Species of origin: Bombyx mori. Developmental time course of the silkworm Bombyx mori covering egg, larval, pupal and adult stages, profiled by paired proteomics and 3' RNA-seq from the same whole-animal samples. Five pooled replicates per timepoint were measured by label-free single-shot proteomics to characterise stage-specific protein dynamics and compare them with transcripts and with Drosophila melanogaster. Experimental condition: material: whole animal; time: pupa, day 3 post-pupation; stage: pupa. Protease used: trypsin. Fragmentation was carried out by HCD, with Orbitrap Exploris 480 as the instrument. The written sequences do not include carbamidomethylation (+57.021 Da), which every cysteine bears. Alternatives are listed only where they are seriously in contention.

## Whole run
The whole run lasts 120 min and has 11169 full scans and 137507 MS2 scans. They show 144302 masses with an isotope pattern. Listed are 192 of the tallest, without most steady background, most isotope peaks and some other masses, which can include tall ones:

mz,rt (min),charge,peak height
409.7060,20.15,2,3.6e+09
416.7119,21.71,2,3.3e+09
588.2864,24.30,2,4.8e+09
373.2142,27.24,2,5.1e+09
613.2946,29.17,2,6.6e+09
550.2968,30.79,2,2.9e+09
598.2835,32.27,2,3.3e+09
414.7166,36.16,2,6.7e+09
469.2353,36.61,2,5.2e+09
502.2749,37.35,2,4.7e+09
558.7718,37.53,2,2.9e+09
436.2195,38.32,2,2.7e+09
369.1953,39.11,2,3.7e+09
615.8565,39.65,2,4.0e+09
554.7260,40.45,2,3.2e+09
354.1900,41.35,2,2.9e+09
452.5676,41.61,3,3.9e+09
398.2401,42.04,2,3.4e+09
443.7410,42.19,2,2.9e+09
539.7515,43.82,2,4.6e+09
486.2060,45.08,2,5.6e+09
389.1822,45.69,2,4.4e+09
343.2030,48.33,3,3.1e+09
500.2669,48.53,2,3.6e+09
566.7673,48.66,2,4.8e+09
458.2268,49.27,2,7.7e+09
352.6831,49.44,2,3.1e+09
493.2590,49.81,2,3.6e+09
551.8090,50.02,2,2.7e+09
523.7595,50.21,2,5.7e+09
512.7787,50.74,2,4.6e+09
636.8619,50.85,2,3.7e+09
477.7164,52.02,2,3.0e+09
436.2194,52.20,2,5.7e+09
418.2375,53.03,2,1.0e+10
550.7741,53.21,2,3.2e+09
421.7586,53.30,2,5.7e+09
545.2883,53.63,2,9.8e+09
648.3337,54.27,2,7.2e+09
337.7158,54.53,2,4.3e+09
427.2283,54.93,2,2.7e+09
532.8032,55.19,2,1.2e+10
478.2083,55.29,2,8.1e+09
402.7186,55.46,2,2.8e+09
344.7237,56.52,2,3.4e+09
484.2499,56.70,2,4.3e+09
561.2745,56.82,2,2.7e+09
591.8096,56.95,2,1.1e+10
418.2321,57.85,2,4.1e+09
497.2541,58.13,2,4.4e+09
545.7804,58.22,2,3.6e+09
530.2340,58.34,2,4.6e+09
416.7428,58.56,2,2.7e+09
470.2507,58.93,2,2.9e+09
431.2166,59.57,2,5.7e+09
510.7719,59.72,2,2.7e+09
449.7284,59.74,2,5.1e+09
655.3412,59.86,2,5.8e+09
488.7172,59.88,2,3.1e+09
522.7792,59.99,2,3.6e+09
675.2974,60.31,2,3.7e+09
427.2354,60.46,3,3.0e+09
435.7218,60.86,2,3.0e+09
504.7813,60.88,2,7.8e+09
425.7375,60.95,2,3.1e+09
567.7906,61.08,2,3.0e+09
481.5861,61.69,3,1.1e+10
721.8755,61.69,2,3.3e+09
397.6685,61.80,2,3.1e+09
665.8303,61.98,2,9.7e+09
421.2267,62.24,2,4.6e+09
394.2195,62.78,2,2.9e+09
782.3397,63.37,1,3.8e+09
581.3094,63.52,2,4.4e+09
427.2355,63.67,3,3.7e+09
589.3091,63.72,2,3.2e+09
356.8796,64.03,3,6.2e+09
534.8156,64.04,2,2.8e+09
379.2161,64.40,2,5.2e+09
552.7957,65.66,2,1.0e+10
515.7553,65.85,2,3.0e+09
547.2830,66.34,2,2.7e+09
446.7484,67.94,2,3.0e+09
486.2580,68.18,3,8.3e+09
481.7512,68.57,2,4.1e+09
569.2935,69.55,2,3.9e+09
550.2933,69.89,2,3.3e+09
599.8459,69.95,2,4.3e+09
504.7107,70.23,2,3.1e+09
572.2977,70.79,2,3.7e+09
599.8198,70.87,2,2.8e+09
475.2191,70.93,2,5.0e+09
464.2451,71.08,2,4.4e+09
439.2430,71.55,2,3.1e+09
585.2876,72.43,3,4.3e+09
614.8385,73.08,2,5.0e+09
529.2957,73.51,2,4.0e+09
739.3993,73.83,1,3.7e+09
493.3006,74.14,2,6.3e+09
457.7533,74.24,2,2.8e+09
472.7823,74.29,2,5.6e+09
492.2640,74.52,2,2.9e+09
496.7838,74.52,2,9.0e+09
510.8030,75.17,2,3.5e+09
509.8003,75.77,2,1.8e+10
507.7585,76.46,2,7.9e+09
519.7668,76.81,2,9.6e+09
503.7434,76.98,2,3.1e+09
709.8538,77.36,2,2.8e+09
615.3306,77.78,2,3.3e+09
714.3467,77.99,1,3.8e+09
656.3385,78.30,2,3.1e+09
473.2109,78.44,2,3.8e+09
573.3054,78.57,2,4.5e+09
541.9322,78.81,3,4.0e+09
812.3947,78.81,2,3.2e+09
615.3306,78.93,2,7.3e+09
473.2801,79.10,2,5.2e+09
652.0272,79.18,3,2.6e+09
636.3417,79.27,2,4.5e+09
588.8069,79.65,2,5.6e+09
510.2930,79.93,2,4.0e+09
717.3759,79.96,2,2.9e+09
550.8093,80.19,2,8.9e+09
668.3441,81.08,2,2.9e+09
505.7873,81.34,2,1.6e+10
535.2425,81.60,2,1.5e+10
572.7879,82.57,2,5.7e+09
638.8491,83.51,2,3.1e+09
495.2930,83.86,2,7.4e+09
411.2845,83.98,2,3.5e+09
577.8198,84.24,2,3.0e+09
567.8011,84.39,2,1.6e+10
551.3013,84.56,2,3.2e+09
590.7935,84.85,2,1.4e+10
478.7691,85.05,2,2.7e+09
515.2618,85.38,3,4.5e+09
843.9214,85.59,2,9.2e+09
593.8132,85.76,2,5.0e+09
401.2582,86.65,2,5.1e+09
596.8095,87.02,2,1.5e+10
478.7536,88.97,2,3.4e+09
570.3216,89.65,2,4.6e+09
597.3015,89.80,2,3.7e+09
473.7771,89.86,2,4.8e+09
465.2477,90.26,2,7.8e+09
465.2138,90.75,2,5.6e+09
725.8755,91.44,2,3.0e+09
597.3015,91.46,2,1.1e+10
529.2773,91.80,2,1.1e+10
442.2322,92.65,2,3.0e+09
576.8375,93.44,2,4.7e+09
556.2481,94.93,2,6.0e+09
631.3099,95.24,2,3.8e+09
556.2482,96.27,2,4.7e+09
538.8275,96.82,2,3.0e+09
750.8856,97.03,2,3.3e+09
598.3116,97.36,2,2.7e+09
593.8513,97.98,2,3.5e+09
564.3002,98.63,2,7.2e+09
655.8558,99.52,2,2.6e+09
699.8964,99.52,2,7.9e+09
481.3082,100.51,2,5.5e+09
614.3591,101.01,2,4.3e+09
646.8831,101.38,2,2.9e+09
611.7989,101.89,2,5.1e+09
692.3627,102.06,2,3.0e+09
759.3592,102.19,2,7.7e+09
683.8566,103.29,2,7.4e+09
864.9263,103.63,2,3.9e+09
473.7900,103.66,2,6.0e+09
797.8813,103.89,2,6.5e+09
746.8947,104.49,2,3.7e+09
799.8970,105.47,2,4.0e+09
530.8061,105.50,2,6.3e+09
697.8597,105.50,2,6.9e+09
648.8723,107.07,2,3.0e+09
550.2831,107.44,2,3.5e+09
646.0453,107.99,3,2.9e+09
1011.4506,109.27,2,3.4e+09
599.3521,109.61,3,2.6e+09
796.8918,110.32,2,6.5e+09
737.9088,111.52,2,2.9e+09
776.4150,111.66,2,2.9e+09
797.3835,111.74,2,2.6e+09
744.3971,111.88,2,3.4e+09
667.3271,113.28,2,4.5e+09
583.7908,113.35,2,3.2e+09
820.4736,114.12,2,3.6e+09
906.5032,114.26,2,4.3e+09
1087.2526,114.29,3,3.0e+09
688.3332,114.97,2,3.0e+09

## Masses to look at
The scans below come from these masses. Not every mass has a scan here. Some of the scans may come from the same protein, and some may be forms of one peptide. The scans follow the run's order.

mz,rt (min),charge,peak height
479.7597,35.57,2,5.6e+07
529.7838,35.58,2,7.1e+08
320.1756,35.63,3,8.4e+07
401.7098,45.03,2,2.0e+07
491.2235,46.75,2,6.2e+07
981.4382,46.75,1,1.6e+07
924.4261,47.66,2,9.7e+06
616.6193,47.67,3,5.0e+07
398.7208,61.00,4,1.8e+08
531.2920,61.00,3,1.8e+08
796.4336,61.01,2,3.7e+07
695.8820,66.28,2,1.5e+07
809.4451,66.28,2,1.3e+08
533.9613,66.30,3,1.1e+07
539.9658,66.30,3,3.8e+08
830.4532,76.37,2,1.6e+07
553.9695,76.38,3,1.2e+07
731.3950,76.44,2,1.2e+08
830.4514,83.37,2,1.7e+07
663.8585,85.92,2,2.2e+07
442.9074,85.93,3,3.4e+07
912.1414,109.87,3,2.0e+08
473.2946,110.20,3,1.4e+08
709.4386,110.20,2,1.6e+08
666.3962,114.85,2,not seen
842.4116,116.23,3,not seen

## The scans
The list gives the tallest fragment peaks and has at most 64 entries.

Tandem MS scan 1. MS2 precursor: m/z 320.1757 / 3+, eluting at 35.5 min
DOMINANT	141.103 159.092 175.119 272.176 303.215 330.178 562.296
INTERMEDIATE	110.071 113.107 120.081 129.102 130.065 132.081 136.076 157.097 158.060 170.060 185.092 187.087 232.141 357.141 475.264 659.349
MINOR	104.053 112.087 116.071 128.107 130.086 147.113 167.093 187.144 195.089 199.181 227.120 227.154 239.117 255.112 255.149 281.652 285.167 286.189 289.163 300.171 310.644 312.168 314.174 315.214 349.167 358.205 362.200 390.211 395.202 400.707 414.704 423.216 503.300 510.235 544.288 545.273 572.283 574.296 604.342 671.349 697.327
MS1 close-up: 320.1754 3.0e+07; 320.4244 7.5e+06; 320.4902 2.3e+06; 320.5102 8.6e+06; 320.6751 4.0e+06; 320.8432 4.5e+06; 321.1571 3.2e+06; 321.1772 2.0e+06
Interpretation: LWPSGDKR - 0.99
Interpreted peaks: 112.087: R-NH3 immonium, 157.097: internal-PS-CO, 159.092: W immonium, 175.119: y1, 185.092: internal-PS, 272.176: a2, 281.652: y5++, 286.189: y2-NH3, 300.171: b2, 303.215: y2, 314.174: precursor-H2O+++, 330.178: y6++, 357.141: internal-PSGD, 414.704: y7-NH3++, 423.216: y7++, 475.264: y4, 544.288: y5-H2O, 545.273: y5-NH3, 562.296: y5, 659.349: y6

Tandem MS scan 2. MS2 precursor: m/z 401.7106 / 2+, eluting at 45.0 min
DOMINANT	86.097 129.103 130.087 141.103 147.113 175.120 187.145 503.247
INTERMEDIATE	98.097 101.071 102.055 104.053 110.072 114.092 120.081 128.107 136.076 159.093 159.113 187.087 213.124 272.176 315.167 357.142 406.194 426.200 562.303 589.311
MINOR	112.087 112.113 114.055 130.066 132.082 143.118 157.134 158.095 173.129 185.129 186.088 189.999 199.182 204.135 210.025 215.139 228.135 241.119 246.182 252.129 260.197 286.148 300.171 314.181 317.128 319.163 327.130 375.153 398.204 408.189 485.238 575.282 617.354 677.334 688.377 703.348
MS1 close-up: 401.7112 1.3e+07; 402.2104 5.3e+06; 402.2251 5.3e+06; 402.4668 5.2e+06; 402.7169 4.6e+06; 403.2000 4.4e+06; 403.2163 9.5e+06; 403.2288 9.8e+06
Relative to scan 1, this peptide measures about 156.10 Da lighter. Recurring here: that scan's b2. Moved by the same mass, divided by the ion's charge: scan 1's y2 to 147.113 (y1 here), y4 to 319.163 (y3 here), y5 to 406.194 (y4 here), y6 to 503.247 (y5 here), y6++ to 252.129 (y5++ here).
Interpretation: LWPSGDK - 0.95
Interpreted peaks: 86.097: L/I immonium, 129.103: y1-H2O, 130.087: y1-NH3, 147.113: y1, 159.093: W immonium, 252.129: y5++, 272.176: a2, 300.171: b2, 319.163: y3, 357.142: internal-PSGD, 406.194: y4, 485.238: y5-H2O, 503.247: y5

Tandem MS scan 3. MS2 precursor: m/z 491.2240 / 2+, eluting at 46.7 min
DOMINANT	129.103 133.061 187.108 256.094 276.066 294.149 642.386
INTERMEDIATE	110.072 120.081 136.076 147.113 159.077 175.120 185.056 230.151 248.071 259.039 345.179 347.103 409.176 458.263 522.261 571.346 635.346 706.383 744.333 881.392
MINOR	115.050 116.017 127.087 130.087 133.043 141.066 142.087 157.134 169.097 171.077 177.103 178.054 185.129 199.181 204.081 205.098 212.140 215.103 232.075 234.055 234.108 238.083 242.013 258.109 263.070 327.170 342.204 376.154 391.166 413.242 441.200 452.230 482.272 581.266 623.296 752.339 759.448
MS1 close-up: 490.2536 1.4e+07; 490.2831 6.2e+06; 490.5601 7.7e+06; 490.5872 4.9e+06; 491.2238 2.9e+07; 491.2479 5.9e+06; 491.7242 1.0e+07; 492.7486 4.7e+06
Interpretation: DCALIDM[Oxidation]K - 0.99
Interpreted peaks: 129.103: y1-H2O, 130.087: y1-NH3, 133.043: C(cam) immonium, 147.113: y1, 230.151: y2-CH4SO, 248.071: a2, 276.066: b2, 294.149: y2, 342.204: internal-LID, 345.179: y6-NH3++, 347.103: b3, 376.154: internal-IDM[Oxidation], 391.166: y3-H2O, 409.176: y3, 413.242: internal-ALID, 458.263: y4-CH4SO, 522.261: y4, 571.346: y5-CH4SO, 635.346: y5, 642.386: y6-CH4SO, 706.383: y6

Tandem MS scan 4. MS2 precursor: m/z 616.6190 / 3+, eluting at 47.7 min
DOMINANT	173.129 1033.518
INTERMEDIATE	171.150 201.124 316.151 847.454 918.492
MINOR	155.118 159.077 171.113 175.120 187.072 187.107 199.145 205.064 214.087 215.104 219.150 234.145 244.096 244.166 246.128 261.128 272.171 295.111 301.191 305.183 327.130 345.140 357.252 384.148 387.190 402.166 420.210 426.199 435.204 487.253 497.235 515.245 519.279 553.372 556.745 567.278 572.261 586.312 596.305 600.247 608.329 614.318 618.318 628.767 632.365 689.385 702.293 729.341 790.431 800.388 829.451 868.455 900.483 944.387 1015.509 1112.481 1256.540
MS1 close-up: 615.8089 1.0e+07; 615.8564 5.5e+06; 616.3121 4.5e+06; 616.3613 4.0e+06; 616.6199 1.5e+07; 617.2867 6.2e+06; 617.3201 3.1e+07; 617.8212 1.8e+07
Interpretation: VVVFM[Oxidation]GSPADQEHCQK - 0.90
Interpreted peaks: 171.150: a2, 199.145: b2, 435.204: y3, 556.745: y9++, 572.261: y4, 600.247: y10++, 628.767: y11++, 702.293: y12++, 944.387: y7, 1112.481: y9, 1256.540: y11

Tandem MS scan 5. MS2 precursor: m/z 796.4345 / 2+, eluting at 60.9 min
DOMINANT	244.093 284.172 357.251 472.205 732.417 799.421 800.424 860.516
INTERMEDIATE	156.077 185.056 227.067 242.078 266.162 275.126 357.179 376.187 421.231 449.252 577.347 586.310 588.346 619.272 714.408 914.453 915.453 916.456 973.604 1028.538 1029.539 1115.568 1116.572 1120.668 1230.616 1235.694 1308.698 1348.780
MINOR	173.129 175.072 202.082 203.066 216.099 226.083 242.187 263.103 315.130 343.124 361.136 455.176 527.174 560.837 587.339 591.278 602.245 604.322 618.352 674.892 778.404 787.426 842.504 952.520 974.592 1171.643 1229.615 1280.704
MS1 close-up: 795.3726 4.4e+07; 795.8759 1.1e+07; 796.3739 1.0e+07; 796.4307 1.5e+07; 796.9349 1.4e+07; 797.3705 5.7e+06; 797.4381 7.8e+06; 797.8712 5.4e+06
Interpretation: DQLDFLKPTIHHK - 0.99
Interpreted peaks: 216.099: a2, 226.083: b2-H2O, 227.067: b2-NH3, 242.187: internal-LK, 244.093: b2, 263.103: internal-DF, 266.162: y2-H2O, 275.126: internal-HH, 284.172: y2, 357.179: b3, 376.187: internal-LDF, 421.231: y3, 449.252: internal-PTIH, 455.176: b4-NH3, 472.205: b4, 560.837: y9++, 586.310: internal-PTIHH, 591.278: a5, 602.245: b5-NH3, 618.352: y10++, 619.272: b5, 674.892: y11++, 714.408: y6-H2O, 732.417: y6, 787.426: precursor-H2O++, 842.504: y7-H2O, 860.516: y7, 973.604: y8, 1120.668: y9, 1171.643: b10, 1235.694: y10, 1280.704: a11, 1308.698: b11, 1348.780: y11

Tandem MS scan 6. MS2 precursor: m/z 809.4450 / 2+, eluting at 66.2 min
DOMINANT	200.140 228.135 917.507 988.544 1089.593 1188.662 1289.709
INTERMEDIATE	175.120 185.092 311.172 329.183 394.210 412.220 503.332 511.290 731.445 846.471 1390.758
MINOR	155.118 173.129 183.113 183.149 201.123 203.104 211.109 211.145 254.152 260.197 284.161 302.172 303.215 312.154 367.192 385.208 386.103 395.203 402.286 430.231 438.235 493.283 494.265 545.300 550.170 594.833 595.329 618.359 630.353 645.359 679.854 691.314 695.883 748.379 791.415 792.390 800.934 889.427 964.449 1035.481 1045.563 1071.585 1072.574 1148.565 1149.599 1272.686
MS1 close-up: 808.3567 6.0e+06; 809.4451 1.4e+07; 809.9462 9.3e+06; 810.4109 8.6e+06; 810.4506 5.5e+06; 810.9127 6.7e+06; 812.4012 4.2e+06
Interpretation: NLTTVTAADLDTVKR - 0.99
Interpreted peaks: 173.129: internal-TV-CO, 175.120: y1, 183.113: internal-TV-H2O, 185.092: internal-TT-H2O, 200.140: a2, 201.123: internal-TV, 203.104: internal-TT, 211.109: b2-NH3, 228.135: b2, 284.161: internal-TTV-H2O, 302.172: internal-TTV, 303.215: y2, 311.172: b3-H2O, 312.154: b3-NH3, 329.183: b3, 402.286: y3, 412.220: b4-H2O, 430.231: b4, 503.332: y4, 511.290: b5-H2O, 545.300: y10++, 594.833: y11++, 595.329: y11++ isotope, 618.359: y5, 630.353: b6, 645.359: y12++, 695.883: y13++, 731.445: y6, 800.934: precursor-NH3++, 846.471: y7, 917.507: y8, 988.544: y9, 1071.585: y10-H2O, 1072.574: y10-NH3, 1089.593: y10, 1188.662: y11, 1272.686: y12-NH3, 1289.709: y12, 1390.758: y13

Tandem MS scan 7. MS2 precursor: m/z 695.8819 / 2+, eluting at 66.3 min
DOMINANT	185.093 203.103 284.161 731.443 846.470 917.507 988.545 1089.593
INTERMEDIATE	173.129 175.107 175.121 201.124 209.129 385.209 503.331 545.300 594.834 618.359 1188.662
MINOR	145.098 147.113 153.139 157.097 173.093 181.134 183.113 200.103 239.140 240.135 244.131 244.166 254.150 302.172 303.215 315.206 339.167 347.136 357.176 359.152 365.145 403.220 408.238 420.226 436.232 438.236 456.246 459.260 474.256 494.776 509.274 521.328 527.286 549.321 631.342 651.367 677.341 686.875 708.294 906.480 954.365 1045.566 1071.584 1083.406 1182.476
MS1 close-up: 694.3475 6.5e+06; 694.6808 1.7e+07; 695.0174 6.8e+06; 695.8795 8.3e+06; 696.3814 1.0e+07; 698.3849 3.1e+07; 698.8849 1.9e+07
Against scan 6, the neutral mass is about 227.13 Da lighter. The two peak together, so the shorter may have broken off the longer in the ion source. Recurring here: scan 6's y5, y6, y7, y8, y9, y10, y11 and y11++. Shifted by that mass: that scan's b4 to 203.103 (b2 here), b6 to 403.220 (b4 here).
Interpretation: TTVTAADLDTVKR - 0.99
Interpreted peaks: 145.098: internal-TA-CO, 173.093: internal-TA, 173.129: internal-TV-CO, 175.107: a2, 175.121: y1, 183.113: internal-TV-H2O, 185.093: b2-H2O, 201.124: internal-TV, 203.103: b2, 244.131: internal-TAA, 284.161: b3-H2O, 302.172: b3, 303.215: y2, 385.209: b4-H2O, 403.220: b4, 456.246: b5-H2O, 459.260: y8++, 474.256: b5, 494.776: y9++, 503.331: y4, 527.286: b6-H2O, 545.300: b6, 594.834: y11++, 618.359: y5, 686.875: precursor-H2O++, 731.443: y6, 846.470: y7, 917.507: y8, 988.545: y9, 1071.584: y10-H2O, 1089.593: y10, 1188.662: y11

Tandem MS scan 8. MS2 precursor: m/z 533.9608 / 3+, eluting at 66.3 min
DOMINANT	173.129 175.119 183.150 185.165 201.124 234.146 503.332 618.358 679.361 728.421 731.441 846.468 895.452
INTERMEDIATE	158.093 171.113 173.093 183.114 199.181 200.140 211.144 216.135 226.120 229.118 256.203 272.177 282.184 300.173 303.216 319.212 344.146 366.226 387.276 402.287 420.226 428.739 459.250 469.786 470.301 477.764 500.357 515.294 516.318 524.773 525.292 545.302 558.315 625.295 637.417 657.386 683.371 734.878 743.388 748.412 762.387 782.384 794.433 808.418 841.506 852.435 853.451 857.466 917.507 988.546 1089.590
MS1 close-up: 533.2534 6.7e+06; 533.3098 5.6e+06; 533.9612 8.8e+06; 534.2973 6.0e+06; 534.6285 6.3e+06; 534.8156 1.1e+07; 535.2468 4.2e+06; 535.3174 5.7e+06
Interpretation: NLT[Dehydrated]TVTAADLDTVKR - 0.45; or NLTT[Dehydrated]VTAADLDTVKR - 0.45
Interpreted peaks (first sequence): 158.093: y1-NH3, 175.119: y1, 200.140: a2, 303.216: y2, 344.146: internal-DLD, 366.226: y6++, 402.287: y3, 459.250: y8++, 503.332: y4, 545.302: y10++, 618.358: y5, 683.371: b7, 731.441: y6, 846.468: y7, 917.507: y8, 988.546: y9, 1089.590: y10

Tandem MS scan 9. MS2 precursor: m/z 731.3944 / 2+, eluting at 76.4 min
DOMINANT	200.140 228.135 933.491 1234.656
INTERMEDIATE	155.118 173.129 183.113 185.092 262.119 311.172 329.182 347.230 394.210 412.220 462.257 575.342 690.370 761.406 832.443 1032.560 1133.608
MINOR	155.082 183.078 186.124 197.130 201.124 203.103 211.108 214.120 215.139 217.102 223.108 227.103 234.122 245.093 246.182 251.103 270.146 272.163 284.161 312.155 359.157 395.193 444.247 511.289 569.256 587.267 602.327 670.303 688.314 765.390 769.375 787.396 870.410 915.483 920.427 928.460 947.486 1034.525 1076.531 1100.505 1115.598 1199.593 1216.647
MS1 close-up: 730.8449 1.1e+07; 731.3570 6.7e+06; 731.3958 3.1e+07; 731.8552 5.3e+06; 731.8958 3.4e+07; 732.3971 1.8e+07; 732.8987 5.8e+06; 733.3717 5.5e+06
Against scan 6, this peptide measures about 156.10 Da lighter. The peaks in common include that scan's b2 and b3. Shifted by that mass: that scan's y3 to 246.182 (y2 here), y4 to 347.230 (y3 here), y5 to 462.257 (y4 here), y6 to 575.342 (y5 here), y7 to 690.370 (y6 here).
Interpretation: NLTTVTAADLDTVK - 0.99
Interpreted peaks: 173.129: internal-TV-CO, 183.113: internal-TV-H2O, 185.092: internal-TT-H2O, 197.130: internal-LT-H2O, 200.140: a2, 201.124: internal-TV, 203.103: internal-TT, 211.108: b2-NH3, 215.139: internal-LT, 228.135: b2, 246.182: y2, 272.163: internal-VTA, 311.172: b3-H2O, 312.155: b3-NH3, 329.182: b3, 347.230: y3, 359.157: internal-TAAD, 412.220: b4-H2O, 444.247: y4-H2O, 462.257: y4, 511.289: b5-H2O, 575.342: y5, 690.370: y6, 761.406: y7, 832.443: y8, 915.483: y9-H2O, 933.491: y9, 1032.560: y10, 1115.598: y11-H2O, 1133.608: y11, 1216.647: y12-H2O, 1234.656: y12
Probably co-isolated: FNVGDYYNNLNK (2+, m/z 730.84): 262.119: b2, 602.327: y5, 765.390: y6, 928.460: y7, 1100.505: y9

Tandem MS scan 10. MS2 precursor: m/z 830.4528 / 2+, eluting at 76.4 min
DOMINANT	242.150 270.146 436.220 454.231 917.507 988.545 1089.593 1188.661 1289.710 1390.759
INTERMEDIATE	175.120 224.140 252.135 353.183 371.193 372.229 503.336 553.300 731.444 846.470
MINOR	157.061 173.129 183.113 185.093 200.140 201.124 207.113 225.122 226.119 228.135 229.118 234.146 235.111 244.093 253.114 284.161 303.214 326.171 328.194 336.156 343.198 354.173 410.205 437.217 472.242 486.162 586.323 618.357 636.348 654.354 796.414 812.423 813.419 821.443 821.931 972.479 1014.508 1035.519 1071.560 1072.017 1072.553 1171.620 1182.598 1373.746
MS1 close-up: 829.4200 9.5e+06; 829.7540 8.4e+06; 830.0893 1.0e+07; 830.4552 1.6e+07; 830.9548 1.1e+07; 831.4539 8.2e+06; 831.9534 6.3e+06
Relative to scan 6, this peptide measures about 42.02 Da heavier. Recurring here: scan 6's y6, y7, y8, y9, y10, y11, y12 and y13. Shifted by that mass: scan 6's b2 to 270.146, b3 to 371.193, b4 to 472.242.
Interpretation: [Acetyl]-NLTTVTAADLDTVKR - 0.85
Interpreted peaks: 157.061: b1, 173.129: internal-TV-CO, 175.120: y1, 183.113: internal-TV-H2O, 201.124: internal-TV, 229.118: internal-DL, 242.150: a2, 252.135: b2-H2O, 270.146: b2, 303.214: y2, 343.198: a3, 353.183: b3-H2O, 371.193: b3, 454.231: b4-H2O, 472.242: b4, 503.336: y4, 553.300: b5-H2O, 586.323: y11-NH3++, 618.357: y5, 636.348: y12-H2O++, 654.354: b6-H2O, 731.444: y6, 821.443: precursor-H2O++, 821.931: precursor-NH3++, 846.470: y7, 917.507: y8, 988.545: y9, 1089.593: y10, 1188.661: y11, 1289.710: y12, 1390.759: y13

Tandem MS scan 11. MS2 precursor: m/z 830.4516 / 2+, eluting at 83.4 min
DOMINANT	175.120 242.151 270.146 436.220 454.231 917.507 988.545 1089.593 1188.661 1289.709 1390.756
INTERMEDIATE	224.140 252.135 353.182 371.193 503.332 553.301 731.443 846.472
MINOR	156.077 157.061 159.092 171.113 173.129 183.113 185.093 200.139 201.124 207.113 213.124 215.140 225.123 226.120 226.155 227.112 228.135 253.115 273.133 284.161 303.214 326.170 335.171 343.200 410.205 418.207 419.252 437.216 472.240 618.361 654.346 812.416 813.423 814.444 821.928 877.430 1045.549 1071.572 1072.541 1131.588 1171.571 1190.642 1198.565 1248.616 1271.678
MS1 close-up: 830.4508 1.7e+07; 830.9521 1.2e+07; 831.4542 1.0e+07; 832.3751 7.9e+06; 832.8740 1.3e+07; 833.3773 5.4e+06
The same precursor as scan 10, but 7 min later. Shared peaks include scan 10's y6, y7, y8, y9, y10, y11, y12 and y13.
Interpretation: [Acetyl]-NLTTVTAADLDTVKR - 0.85
Interpreted peaks: 157.061: b1, 173.129: internal-TV-CO, 175.120: y1, 183.113: internal-TV-H2O, 201.124: internal-TV, 215.140: internal-LT, 242.151: a2, 252.135: b2-H2O, 270.146: b2, 303.214: y2, 343.200: a3, 353.182: b3-H2O, 371.193: b3, 454.231: b4-H2O, 472.240: b4, 503.332: y4, 553.301: b5-H2O, 618.361: y5, 654.346: b6-H2O, 731.443: y6, 846.472: y7, 917.507: y8, 988.545: y9, 1089.593: y10, 1188.661: y11, 1289.709: y12, 1390.756: y13

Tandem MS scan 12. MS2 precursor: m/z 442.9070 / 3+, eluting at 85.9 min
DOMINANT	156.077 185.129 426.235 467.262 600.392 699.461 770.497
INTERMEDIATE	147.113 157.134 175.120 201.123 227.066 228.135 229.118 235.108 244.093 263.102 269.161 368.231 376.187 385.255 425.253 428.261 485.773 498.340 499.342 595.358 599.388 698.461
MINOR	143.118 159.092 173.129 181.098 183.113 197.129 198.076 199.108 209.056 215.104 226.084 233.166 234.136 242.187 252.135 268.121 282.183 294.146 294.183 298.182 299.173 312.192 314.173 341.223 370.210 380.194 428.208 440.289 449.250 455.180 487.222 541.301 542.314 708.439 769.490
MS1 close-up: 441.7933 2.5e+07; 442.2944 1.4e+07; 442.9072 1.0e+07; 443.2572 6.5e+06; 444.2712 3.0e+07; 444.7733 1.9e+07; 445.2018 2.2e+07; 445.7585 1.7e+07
Compared with scan 5, the neutral mass is about 265.16 Da lighter. The peaks in common include that scan's b2. Shifted by that mass, divided by the ion's charge: that scan's y3 to 156.077 (y1 here), y6 to 467.262 (y4 here), y7 to 595.358 (y5 here), y8 to 708.439 (y6 here), y9++ to 428.261 (y7++ here).
Interpretation: DQLDFLKPTIH - 0.99
Interpreted peaks: 156.077: y1, 226.084: b2-H2O, 227.066: b2-NH3, 234.136: y4++, 244.093: b2, 269.161: y2, 294.183: internal-PTI-H2O, 298.182: y5++, 312.192: internal-PTI, 370.210: y3, 376.187: internal-LDF, 428.261: y7++, 440.289: internal-LKPT, 449.250: y4-H2O, 455.180: b4-NH3, 467.262: y4, 485.773: y8++, 542.314: y9++, 595.358: y5, 708.439: y6

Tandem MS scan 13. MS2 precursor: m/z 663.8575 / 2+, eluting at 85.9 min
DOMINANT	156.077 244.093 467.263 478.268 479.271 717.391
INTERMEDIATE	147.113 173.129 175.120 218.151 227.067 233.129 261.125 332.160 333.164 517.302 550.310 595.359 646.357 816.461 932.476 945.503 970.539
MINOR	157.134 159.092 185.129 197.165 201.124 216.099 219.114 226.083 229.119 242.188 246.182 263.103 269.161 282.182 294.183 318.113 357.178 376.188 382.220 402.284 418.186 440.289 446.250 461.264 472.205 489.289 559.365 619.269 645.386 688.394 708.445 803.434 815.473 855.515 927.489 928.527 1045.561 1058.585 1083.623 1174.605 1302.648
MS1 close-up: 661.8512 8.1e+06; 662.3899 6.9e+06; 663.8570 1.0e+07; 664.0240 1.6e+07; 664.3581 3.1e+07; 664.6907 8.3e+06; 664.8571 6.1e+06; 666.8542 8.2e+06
Same neutral mass as scan 12, in a different charge state and at about the same time. Recurring here: scan 12's b2, y1, y2, y4, y5 and y6.
Interpretation: DQLDFLKPTIH - 0.99
Interpreted peaks: 156.077: y1, 216.099: a2, 226.083: b2-H2O, 227.067: b2-NH3, 244.093: b2, 269.161: y2, 357.178: b3, 376.188: internal-LDF, 440.289: internal-LKPT, 467.263: y4, 472.205: b4, 595.359: y5, 619.269: b5, 708.445: y6, 855.515: y7, 970.539: y8, 1083.623: y9

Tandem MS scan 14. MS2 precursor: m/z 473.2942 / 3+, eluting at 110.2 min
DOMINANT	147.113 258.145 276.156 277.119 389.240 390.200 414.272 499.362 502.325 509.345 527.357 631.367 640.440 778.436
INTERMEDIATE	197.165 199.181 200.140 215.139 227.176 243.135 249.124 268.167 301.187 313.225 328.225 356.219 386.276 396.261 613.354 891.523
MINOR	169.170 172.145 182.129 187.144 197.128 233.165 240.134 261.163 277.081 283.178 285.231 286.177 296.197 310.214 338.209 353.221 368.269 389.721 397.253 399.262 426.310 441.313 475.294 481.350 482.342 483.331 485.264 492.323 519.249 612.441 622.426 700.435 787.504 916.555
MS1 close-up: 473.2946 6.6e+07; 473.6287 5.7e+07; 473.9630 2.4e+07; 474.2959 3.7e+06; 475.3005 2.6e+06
Interpretation: KATILIFEILEK - 0.99
Interpreted peaks: 147.113: y1, 172.145: a2, 182.129: b2-H2O, 187.144: internal-TI-CO, 197.128: internal-TI-H2O, 199.181: internal-IL-CO, 200.140: b2, 215.139: internal-TI, 227.176: internal-IL, 243.135: internal-EI, 249.124: internal-FE-CO, 258.145: y2-H2O, 268.167: internal-ATI-H2O, 276.156: y2, 277.119: internal-FE, 283.178: b3-H2O, 286.177: internal-ATI, 301.187: b3, 310.214: internal-TIL-H2O, 328.225: internal-TIL, 338.209: internal-EIL-H2O, 356.219: internal-EIL, 386.276: a4, 389.240: y3, 389.721: y6++, 390.200: internal-IFE, 396.261: b4-H2O, 399.262: internal-ATIL, 414.272: b4, 485.264: internal-EILE, 499.362: a5, 502.325: y4, 509.345: b5-H2O, 527.357: b5, 613.354: y5-H2O, 622.426: b6-H2O, 631.367: y5, 640.440: b6, 778.436: y6, 787.504: b7, 891.523: y7, 916.555: b8

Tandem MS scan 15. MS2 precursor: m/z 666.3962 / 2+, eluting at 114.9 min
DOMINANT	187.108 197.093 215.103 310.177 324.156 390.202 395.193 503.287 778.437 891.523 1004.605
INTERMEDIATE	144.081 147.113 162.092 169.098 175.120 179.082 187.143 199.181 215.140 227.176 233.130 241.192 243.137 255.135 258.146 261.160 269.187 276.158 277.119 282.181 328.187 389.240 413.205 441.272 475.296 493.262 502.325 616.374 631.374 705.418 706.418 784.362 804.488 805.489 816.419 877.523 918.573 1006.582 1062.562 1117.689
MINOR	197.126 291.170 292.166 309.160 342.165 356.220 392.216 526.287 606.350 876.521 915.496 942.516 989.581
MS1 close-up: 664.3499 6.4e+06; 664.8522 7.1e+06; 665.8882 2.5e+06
Compared with scan 14, this peptide measures about 86.08 Da lighter. Shared peaks include scan 14's y1, y2, y3, y4, y5, y6 and y7. Shifted by that mass: scan 14's b3 to 215.103 (b2 here), b4 to 328.187 (b3 here), b5 to 441.272 (b4 here).
Interpretation: [Acetyl]-ATILIFEILEK - 0.85
Interpreted peaks: 147.113: y1, 187.108: a2, 187.143: internal-TI-CO, 197.093: b2-H2O, 199.181: internal-IL-CO, 215.103: b2, 215.140: internal-TI, 227.176: internal-IL, 243.137: internal-EI, 258.146: y2-H2O, 261.160: internal-IF, 276.158: y2, 277.119: internal-FE, 310.177: b3-H2O, 328.187: b3, 356.220: internal-EIL, 389.240: y3, 390.202: internal-IFE, 441.272: b4, 502.325: y4, 503.287: internal-LIFE, 631.374: y5, 778.437: y6, 891.523: y7, 1004.605: y8, 1117.689: y9

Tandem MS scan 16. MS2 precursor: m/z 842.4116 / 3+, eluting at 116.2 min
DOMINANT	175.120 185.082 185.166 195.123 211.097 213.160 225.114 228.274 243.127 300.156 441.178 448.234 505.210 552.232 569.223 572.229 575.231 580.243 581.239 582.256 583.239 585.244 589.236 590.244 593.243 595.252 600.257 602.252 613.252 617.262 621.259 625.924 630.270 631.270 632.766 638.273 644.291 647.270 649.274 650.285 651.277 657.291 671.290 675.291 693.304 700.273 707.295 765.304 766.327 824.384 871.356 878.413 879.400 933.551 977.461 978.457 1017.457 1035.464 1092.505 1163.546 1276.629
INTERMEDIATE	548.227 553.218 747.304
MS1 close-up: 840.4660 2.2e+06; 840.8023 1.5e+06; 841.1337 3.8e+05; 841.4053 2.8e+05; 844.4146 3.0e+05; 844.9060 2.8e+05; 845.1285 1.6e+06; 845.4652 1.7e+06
Interpretation: IEFGVDTEGSIVLADVIDSDSWR via the M+2 peak - 0.90
Interpreted peaks: 175.120: y1, 300.156: internal-LAD, 448.234: y3, 650.285: y5, 747.304: y6-H2O, 765.304: y6, 878.413: y7, 977.461: y8, 978.457: y8 isotope, 1017.457: b10-H2O, 1035.464: b10, 1092.505: y9, 1163.546: y10, 1276.629: y11

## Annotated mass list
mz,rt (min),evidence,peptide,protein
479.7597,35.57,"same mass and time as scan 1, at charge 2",LWPSGDKR,Phosphoribosylaminoimidazole carboxylase (Q1HQ66)
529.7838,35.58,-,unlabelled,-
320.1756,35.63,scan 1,LWPSGDKR,Phosphoribosylaminoimidazole carboxylase (Q1HQ66)
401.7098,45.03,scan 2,LWPSGDK,Phosphoribosylaminoimidazole carboxylase (Q1HQ66)
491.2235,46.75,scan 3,DCALIDM[Oxidation]K,Phosphoribosylaminoimidazole carboxylase (Q1HQ66)
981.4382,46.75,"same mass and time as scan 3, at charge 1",DCALIDM[Oxidation]K,Phosphoribosylaminoimidazole carboxylase (Q1HQ66)
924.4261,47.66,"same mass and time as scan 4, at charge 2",VVVFM[Oxidation]GSPADQEHCQK,Phosphoribosylaminoimidazole carboxylase (Q1HQ66)
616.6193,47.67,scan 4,VVVFM[Oxidation]GSPADQEHCQK,Phosphoribosylaminoimidazole carboxylase (Q1HQ66)
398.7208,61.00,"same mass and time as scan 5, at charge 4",DQLDFLKPTIHHK,Phosphoribosylaminoimidazole carboxylase (Q1HQ66)
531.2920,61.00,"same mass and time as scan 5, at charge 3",DQLDFLKPTIHHK,Phosphoribosylaminoimidazole carboxylase (Q1HQ66)
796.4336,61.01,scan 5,DQLDFLKPTIHHK,Phosphoribosylaminoimidazole carboxylase (Q1HQ66)
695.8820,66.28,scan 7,TTVTAADLDTVKR,Phosphoribosylaminoimidazole carboxylase (Q1HQ66)
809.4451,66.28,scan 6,NLTTVTAADLDTVKR,Phosphoribosylaminoimidazole carboxylase (Q1HQ66)
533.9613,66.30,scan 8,NLT[Dehydrated]TVTAADLDTVKR (site uncertain),Phosphoribosylaminoimidazole carboxylase (Q1HQ66)
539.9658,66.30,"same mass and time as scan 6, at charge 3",NLTTVTAADLDTVKR,Phosphoribosylaminoimidazole carboxylase (Q1HQ66)
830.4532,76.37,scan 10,[Acetyl]-NLTTVTAADLDTVKR,Phosphoribosylaminoimidazole carboxylase (Q1HQ66)
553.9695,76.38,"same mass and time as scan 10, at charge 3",[Acetyl]-NLTTVTAADLDTVKR,Phosphoribosylaminoimidazole carboxylase (Q1HQ66)
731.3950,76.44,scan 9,NLTTVTAADLDTVK,Phosphoribosylaminoimidazole carboxylase (Q1HQ66)
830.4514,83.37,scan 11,[Acetyl]-NLTTVTAADLDTVKR,Phosphoribosylaminoimidazole carboxylase (Q1HQ66)
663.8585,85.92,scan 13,DQLDFLKPTIH,Phosphoribosylaminoimidazole carboxylase (Q1HQ66)
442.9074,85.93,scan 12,DQLDFLKPTIH,Phosphoribosylaminoimidazole carboxylase (Q1HQ66)
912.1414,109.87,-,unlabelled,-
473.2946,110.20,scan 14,KATILIFEILEK,Phosphoribosylaminoimidazole carboxylase (Q1HQ66)
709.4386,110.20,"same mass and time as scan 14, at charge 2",KATILIFEILEK,Phosphoribosylaminoimidazole carboxylase (Q1HQ66)
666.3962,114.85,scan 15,[Acetyl]-ATILIFEILEK,Phosphoribosylaminoimidazole carboxylase (Q1HQ66)
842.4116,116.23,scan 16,IEFGVDTEGSIVLADVIDSDSWR via the M+2 peak,Phosphoribosylaminoimidazole carboxylase (Q1HQ66)

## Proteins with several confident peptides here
- Scans 1, 2, 3, 4, 5, 6, 7, 8, 9, 10, 11, 12, 13, 14, 15 and 16: 12 peptides of Phosphoribosylaminoimidazole carboxylase (732910, Q1HQ66). These scans cover residues 170-181, 187-225, 235-249 and 256-284 of its 425 residues.